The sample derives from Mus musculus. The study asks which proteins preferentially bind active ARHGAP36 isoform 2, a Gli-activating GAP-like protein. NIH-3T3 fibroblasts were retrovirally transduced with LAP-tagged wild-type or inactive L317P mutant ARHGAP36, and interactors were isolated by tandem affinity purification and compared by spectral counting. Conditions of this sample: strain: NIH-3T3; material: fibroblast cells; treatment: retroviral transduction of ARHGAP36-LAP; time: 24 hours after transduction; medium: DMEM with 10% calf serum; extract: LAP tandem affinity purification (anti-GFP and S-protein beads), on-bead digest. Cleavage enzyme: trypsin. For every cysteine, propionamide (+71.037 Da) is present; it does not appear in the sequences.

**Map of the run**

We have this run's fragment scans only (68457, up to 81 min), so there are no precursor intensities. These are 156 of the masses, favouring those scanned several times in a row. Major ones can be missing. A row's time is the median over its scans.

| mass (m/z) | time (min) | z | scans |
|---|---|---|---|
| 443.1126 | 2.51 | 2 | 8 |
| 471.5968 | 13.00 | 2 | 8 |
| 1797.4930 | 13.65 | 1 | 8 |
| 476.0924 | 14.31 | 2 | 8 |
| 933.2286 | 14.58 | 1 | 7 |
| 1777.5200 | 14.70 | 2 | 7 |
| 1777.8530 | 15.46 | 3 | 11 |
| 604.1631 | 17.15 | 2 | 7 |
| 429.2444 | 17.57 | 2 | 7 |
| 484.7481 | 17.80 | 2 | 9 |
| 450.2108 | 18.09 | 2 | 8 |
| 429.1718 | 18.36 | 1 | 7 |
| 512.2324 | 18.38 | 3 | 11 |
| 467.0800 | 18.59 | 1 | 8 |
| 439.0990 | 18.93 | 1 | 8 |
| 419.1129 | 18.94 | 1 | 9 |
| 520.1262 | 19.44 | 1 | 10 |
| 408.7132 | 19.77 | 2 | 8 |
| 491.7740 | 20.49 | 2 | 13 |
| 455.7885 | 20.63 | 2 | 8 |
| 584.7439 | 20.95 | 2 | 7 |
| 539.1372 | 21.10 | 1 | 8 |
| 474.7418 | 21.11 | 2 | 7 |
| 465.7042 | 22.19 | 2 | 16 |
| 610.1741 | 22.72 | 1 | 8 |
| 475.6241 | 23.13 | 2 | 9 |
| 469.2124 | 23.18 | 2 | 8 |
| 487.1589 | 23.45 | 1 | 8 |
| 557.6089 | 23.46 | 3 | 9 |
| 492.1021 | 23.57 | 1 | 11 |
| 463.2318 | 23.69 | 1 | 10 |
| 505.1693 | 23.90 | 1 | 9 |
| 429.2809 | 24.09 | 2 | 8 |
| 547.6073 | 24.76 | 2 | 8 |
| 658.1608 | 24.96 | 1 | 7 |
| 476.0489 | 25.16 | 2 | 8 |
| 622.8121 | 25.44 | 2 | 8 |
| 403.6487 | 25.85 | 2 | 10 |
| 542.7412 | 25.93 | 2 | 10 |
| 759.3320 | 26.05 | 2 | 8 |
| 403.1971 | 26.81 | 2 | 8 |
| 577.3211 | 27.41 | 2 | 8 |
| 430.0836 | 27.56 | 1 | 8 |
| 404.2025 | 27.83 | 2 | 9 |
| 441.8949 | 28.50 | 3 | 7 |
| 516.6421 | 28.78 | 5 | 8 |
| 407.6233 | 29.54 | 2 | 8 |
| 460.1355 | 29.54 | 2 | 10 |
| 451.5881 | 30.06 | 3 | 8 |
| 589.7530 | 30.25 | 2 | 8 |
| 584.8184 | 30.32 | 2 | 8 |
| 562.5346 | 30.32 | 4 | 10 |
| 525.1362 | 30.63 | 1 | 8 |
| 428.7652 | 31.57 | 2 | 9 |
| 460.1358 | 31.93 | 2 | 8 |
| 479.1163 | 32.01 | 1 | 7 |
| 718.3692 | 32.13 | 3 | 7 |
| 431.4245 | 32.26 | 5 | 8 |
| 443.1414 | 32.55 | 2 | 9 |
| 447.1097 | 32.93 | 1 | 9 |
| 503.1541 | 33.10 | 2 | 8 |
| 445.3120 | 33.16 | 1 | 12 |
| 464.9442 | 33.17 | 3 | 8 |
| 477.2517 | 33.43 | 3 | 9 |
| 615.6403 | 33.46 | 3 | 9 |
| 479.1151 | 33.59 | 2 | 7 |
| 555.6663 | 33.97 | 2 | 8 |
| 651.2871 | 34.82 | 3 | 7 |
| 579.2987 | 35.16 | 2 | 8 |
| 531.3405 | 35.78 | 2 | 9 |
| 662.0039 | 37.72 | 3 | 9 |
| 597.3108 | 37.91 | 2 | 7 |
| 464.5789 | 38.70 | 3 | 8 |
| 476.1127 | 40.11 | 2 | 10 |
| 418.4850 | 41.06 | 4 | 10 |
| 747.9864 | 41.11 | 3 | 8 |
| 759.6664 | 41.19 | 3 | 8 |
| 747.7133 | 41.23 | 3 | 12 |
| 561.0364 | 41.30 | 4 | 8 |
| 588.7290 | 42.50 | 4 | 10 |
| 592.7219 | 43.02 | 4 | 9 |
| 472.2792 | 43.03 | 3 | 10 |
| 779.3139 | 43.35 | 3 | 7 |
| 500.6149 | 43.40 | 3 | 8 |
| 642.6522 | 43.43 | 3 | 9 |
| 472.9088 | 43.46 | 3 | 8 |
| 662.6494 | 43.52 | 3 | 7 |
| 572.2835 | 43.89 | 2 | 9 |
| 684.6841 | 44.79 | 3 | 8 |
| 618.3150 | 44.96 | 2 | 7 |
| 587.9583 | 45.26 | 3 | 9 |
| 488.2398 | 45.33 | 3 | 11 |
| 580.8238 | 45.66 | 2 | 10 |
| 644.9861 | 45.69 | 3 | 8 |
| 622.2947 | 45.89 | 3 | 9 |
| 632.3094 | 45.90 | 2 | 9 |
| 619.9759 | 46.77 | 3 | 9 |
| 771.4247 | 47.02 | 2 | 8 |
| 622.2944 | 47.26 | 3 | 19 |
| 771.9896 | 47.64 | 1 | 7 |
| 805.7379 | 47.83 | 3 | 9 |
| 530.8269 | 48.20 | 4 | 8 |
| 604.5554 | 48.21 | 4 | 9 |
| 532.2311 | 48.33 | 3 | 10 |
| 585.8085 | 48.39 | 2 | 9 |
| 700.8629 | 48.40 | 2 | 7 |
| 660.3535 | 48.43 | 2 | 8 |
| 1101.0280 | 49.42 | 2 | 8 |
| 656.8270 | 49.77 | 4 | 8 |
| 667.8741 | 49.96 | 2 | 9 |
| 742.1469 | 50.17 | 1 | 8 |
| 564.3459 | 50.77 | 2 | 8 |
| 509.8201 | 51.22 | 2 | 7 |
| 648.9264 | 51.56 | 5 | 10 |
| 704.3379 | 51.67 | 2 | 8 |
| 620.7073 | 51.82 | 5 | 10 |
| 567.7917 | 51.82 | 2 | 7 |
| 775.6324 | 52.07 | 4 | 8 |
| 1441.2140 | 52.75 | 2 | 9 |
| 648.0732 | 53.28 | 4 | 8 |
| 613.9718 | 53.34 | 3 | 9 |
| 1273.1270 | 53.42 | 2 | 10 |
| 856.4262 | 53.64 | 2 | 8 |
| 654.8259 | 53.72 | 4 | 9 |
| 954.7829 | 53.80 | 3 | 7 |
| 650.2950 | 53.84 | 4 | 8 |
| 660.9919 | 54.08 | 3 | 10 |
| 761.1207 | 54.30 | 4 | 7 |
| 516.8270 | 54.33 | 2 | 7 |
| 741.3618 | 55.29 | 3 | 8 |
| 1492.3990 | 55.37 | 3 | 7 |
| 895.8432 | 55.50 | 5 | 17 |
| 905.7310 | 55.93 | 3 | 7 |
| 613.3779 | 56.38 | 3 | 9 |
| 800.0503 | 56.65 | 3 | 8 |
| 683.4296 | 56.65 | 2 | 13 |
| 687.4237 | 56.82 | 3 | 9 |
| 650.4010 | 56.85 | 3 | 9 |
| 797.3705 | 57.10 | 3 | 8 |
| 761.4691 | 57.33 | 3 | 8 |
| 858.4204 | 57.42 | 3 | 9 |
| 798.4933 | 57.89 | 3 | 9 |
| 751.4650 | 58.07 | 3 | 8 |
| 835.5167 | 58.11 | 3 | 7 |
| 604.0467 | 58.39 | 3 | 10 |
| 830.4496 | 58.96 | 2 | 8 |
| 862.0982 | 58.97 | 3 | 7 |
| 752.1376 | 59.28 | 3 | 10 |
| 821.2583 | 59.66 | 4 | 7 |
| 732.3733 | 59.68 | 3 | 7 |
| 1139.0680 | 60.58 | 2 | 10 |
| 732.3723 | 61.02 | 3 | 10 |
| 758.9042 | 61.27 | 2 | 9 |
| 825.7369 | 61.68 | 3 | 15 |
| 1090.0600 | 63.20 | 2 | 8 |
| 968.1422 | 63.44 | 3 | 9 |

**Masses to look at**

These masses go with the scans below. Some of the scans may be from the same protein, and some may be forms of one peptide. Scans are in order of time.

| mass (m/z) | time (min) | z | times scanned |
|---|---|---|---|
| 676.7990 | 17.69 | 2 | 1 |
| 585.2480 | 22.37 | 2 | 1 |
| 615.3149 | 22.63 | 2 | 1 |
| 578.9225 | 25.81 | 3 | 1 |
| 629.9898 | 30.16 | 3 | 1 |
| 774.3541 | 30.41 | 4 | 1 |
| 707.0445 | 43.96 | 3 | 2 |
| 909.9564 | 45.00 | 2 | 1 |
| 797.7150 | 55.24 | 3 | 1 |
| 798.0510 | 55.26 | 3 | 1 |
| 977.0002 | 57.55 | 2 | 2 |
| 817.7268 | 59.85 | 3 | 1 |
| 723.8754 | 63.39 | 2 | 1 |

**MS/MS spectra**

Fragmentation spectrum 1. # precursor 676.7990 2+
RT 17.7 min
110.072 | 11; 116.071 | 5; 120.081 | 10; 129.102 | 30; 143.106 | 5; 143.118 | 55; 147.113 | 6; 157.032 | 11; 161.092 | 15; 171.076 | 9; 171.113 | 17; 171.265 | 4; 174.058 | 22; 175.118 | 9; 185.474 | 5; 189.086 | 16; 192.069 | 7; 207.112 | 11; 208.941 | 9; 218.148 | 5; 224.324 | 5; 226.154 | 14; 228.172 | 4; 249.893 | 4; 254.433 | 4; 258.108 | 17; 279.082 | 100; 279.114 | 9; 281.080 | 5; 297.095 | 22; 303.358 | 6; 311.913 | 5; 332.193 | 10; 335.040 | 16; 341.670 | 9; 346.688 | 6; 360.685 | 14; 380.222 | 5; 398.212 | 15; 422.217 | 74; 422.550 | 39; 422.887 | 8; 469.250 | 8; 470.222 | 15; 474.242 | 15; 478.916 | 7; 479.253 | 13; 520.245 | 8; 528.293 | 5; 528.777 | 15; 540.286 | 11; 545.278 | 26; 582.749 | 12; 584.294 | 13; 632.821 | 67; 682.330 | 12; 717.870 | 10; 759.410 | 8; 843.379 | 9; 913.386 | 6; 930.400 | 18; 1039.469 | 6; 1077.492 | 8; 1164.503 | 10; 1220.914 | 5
Putative IDs:
* TSSFSCEAHNAK: 99%
What each peak is:
110.072	immonium H
120.081	immonium F
129.102	y1-H2O
147.113	y1
161.092	a2
171.076	b2-H2O
189.086	b2
218.148	y2
258.108	b3-H2O
332.193	y3
469.250	y4
540.286	y5
582.749	y10^2
843.379	y7
913.386	y8-NH3
930.400	y8
1077.492	y9
1164.503	y10

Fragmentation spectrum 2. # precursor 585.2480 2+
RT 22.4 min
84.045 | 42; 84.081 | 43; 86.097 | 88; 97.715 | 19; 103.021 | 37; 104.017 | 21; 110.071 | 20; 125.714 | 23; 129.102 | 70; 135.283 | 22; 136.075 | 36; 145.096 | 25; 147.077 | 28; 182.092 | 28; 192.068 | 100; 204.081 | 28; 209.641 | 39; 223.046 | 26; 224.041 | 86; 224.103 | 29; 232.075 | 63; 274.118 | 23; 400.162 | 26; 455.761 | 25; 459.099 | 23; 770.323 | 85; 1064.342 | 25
Putative IDs:
* GCPAPPGQEDGA: 90%
What each peak is:
84.045	immonium E-H2O
147.077	y2
204.081	a2
232.075	b2
400.162	b4
770.323	y8

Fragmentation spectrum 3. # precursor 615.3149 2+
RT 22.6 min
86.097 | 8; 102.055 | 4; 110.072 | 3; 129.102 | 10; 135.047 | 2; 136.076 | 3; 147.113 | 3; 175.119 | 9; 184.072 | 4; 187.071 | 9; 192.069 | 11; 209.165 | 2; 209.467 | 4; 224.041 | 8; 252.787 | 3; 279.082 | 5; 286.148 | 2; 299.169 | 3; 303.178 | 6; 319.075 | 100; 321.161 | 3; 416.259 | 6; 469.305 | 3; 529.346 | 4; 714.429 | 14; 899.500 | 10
Putative IDs:
* GSGEGQGQILQR: 99%
What each peak is:
86.097	immonium L/I
102.055	immonium E
175.119	y1
184.072	b3-H2O
286.148	y2-NH3
299.169	int(GQI)
303.178	y2
416.259	y3
529.346	y4
714.429	y6
899.500	y8

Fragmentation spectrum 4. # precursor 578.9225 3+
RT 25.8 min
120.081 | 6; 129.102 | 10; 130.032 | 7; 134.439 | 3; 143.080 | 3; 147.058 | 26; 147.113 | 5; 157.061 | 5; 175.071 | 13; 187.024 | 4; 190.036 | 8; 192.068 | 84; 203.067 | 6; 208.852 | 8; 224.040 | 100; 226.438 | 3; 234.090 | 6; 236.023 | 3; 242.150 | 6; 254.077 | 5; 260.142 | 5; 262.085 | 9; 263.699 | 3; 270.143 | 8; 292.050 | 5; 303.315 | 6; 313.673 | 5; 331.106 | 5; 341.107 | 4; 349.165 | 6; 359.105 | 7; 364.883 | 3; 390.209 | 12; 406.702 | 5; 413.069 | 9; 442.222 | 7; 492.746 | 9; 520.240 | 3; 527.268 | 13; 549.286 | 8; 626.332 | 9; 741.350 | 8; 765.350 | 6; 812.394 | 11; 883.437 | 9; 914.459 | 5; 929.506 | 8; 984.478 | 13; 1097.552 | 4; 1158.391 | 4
Putative IDs:
* DSCSCLTAADVHSAGR: 99%
What each peak is:
175.071	a2
203.067	b2
313.673	y6^2
359.105	b3-H2O
390.209	y4
406.702	y8^2
442.222	y9^2
492.746	y10^2
527.268	y5
549.286	y11^2
626.332	y6
741.350	y7
812.394	y8
883.437	y9
984.478	y10
1097.552	y11

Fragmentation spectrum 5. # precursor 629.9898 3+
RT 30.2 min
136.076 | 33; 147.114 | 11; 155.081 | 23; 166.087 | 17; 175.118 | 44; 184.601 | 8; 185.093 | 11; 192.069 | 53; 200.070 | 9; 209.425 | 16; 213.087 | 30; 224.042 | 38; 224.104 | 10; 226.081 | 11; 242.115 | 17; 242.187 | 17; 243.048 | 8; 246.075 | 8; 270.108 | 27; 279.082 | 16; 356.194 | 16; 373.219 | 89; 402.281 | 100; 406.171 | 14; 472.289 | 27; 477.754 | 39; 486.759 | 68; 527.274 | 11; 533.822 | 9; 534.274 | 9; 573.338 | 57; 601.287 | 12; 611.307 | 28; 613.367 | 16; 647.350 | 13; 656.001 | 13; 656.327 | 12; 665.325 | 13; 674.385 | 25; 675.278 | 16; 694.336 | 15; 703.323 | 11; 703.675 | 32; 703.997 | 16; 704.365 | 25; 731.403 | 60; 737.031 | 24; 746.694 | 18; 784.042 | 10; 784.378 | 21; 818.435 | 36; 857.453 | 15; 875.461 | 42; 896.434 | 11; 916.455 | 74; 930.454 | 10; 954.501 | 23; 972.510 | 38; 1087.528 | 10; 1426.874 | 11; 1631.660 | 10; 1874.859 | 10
Putative IDs:
* LKSGGGFGPDPGSGTTVPTR: 99%
What each peak is:
155.081	int(GP)
175.118	y1
185.093	int(PD-CO)
213.087	int(PD)
224.104	int(PGS-H2O)
242.115	int(PGS)
242.187	b2
270.108	int(GPD)
356.194	y3-NH3
373.219	y3
472.289	y4
477.754	y10-H2O^2
486.759	y10^2
573.338	y5
647.350	b7
674.385	y6
704.365	b8
731.403	y7
818.435	y8
857.453	y9-H2O
875.461	y9
916.455	b10
954.501	y10-H2O
972.510	y10
1087.528	y11

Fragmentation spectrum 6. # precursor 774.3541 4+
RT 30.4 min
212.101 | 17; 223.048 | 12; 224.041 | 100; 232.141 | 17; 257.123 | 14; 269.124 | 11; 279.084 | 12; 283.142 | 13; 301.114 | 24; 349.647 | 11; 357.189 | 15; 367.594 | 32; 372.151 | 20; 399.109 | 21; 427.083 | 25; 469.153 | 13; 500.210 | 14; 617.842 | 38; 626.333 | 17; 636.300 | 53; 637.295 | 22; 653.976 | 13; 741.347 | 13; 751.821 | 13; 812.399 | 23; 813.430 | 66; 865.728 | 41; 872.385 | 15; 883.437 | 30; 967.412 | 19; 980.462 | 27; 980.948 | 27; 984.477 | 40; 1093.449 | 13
Against scan 4, this peptide measures about 1359.64 Da heavier. Shared peaks include scan 4's y6, y8, y9 and y10.
Putative IDs:
* GAAGGADPPTQPDPKDSCSCLTAADVHSAGR: 90%
What each peak is:
232.141	y2
257.123	b4
301.114	int(GGAD)
500.210	b7
626.333	y6
636.300	y12^2
653.976	y18^3
812.399	y8
865.728	y24^3
883.437	y9
980.462	y18^2
984.477	y10

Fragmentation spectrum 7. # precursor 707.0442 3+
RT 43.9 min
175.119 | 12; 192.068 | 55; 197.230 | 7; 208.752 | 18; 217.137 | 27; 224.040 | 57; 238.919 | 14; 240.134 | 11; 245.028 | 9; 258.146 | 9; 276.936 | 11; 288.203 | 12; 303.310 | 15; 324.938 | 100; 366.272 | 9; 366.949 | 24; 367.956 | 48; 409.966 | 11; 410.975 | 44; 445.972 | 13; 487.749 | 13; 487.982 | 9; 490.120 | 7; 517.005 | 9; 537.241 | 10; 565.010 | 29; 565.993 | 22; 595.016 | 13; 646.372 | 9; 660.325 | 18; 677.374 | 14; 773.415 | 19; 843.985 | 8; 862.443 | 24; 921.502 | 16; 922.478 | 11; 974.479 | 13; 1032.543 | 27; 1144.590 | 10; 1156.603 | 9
Putative IDs:
* RTTEATLNSLGISEELKEK: 90%
What each peak is:
258.146	y2-H2O
487.749	b9^2
646.372	y5
660.325	b6
773.415	b7
862.443	y7
922.478	b17^2
974.479	b9
1032.543	y9
1144.590	b11

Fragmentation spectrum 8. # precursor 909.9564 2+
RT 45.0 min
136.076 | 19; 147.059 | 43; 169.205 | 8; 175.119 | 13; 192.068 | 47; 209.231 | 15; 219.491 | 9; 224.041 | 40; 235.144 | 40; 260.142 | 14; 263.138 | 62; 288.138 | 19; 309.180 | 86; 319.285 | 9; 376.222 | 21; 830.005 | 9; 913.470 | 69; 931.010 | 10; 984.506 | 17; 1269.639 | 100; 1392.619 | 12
Putative IDs:
* YVLCPSTAPGPTLSADR: 90%
What each peak is:
136.076	immonium Y
175.119	y1
235.144	a2
260.142	int(LC-CO)
263.138	b2
288.138	int(LC)
376.222	b3
913.470	y9
984.506	y10
1269.639	y13

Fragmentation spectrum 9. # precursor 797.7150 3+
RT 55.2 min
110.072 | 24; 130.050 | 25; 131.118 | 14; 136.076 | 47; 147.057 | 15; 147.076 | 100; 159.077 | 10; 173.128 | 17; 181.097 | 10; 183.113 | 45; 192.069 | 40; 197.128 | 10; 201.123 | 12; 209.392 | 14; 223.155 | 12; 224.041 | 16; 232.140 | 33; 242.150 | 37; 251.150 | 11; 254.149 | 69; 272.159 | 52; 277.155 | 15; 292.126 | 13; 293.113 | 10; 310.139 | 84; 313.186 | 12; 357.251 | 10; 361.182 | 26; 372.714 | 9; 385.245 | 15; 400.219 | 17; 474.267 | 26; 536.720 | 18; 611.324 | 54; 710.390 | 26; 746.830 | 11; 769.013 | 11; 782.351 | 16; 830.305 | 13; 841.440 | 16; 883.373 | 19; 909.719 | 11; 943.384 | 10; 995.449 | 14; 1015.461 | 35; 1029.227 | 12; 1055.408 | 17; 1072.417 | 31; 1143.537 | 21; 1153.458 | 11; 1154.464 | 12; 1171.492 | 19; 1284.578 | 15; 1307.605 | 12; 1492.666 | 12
Putative IDs:
* ISALQLSDAGEYQCMVHLEGR: 99%
What each peak is:
110.072	immonium H
136.076	immonium Y
159.077	int(SA)
173.128	a2
181.097	y3^2
183.113	b2-H2O
201.123	b2
223.155	int(HL-CO)
232.140	y2
242.150	int(LQ)
251.150	int(HL)
254.149	b3-H2O
272.159	b3
292.126	int(YQ)
293.113	int(EY)
313.186	int(ALQ)
357.251	a4
361.182	y3
385.245	b4
400.219	int(SALQ)
474.267	y4
611.324	y5
710.390	y6
746.830	y12^2
782.351	y13^2
841.440	y7
883.373	y15^2
995.449	y17-NH3^2
1015.461	y8
1143.537	y9
1492.666	y12

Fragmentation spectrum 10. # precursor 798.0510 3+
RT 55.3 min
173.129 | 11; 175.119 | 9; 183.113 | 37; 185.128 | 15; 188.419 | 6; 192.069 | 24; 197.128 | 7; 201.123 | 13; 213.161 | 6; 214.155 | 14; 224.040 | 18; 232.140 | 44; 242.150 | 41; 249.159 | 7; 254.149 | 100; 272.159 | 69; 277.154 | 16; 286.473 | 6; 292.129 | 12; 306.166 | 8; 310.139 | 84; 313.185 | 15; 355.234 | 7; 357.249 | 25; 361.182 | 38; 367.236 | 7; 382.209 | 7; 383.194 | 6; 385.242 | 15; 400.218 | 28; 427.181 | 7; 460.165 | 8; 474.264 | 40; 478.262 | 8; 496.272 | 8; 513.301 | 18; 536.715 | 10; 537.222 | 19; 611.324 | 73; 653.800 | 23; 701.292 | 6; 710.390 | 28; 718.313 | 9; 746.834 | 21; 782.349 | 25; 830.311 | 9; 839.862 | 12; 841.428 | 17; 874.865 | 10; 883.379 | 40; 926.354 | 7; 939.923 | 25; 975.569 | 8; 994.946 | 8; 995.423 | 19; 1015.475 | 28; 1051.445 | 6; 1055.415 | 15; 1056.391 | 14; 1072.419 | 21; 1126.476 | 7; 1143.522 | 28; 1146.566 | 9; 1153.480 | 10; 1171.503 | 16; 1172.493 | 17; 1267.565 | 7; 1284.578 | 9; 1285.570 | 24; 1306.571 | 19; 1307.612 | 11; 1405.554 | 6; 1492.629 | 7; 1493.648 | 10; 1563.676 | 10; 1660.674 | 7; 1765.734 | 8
Putative IDs:
* ISALQLSDAGEYQCMVHLEGR at M+1: 99%
What each peak is:
173.129	a2
175.119	y1
183.113	b2-H2O
185.128	int(AL)
201.123	b2
214.155	int(LQ-CO)
232.140	y2
242.150	int(LQ)
254.149	b3-H2O
272.159	b3
292.129	int(YQ)
306.166	y5^2
313.185	int(ALQ)
355.234	int(LQL)
357.249	a4
361.182	y3
367.236	b4-H2O
385.242	b4
400.218	int(SALQ)
474.264	y4
496.272	b5-NH3
513.301	b5
611.324	y5
653.800	y10^2
710.390	y6
718.313	y11^2
746.834	y12^2
782.349	y13^2
839.862	y14^2
841.428	y7
874.865	y15-NH3^2
883.379	y15^2
939.923	y16^2
994.946	y17-H2O^2
995.423	y17-NH3^2
1015.475	y8
1143.522	y9
1563.676	y13
1765.734	y15

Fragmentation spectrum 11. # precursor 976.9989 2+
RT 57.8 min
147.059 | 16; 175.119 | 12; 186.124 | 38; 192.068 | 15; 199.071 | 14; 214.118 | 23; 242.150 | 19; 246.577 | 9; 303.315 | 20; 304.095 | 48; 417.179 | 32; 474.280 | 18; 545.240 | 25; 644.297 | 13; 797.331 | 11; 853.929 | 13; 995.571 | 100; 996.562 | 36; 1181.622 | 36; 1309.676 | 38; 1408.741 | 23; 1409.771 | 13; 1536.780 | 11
Putative IDs:
* CELQVQGEPPEVVWLR: 99%
What each peak is:
147.059	a1
175.119	y1
242.150	int(LQ)
304.095	b2
417.179	b3
474.280	y3
545.240	b4
644.297	b5
995.571	y8
1181.622	y10
1309.676	y11
1408.741	y12

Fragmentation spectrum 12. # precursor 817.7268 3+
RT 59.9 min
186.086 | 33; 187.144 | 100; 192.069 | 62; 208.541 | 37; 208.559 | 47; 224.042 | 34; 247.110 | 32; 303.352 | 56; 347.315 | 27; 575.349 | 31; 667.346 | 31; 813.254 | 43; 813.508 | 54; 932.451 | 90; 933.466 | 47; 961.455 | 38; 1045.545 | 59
Putative IDs:
* TLGEGEFGAVMEGQLNQDDSILK: 60%
What each peak is:
187.144	y3^2
575.349	y5
932.451	y8
933.466	a10
961.455	b10
1045.545	y9

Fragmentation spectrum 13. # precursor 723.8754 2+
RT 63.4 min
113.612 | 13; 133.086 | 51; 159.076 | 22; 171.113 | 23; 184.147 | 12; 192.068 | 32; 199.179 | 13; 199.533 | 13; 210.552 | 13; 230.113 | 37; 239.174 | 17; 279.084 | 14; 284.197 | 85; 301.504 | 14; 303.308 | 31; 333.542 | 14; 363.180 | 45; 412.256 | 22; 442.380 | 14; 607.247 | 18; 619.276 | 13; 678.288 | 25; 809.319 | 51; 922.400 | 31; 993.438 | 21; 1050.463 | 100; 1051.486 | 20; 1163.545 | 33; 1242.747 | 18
Putative IDs:
* LGLLGALMAEDGMR: 99%
What each peak is:
171.113	b2
284.197	b3
363.180	y3
607.247	y5
678.288	y6
809.319	y7
922.400	y8
993.438	y9
1050.463	y10
1163.545	y11

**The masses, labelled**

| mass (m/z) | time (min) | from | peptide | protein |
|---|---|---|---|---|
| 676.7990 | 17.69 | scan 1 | TSSFSCEAHNAK | Axl |
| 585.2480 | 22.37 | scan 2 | GCPAPPGQEDGA | Axl |
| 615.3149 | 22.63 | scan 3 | GSGEGQGQILQR | Sbf1 |
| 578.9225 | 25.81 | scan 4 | DSCSCLTAADVHSAGR | Axl |
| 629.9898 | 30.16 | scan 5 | LKSGGGFGPDPGSGTTVPTR | Senp3 |
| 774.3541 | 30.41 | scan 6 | GAAGGADPPTQPDPKDSCSCLTAADVHSAGR | Axl |
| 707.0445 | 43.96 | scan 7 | RTTEATLNSLGISEELKEK | Axl |
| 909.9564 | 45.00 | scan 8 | YVLCPSTAPGPTLSADR | Axl |
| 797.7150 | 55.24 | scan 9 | ISALQLSDAGEYQCMVHLEGR | Axl |
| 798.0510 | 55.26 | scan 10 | ISALQLSDAGEYQCMVHLEGR at M+1 | Axl |
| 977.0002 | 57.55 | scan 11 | CELQVQGEPPEVVWLR | Axl |
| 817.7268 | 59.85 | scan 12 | TLGEGEFGAVMEGQLNQDDSILK (uncertain) | Axl, if the peptide is right |
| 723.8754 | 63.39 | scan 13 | LGLLGALMAEDGMR | Senp3 |

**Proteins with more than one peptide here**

- Scans 1, 2, 4, 6, 7, 8, 9, 10 and 11: 8 peptides of Tyrosine-protein kinase receptor UFO (Axl, Q00993). These scans cover residues 50-65, 98-118, 194-205, 501-519 and 829-888 of its 888 residues. Scan 12 may belong here too.
- Scans 5 and 13: 2 peptides of Sentrin-specific protease 3 (Senp3, Q9EP97). These scans cover residues 40-59 and 191-204 of its 568 residues.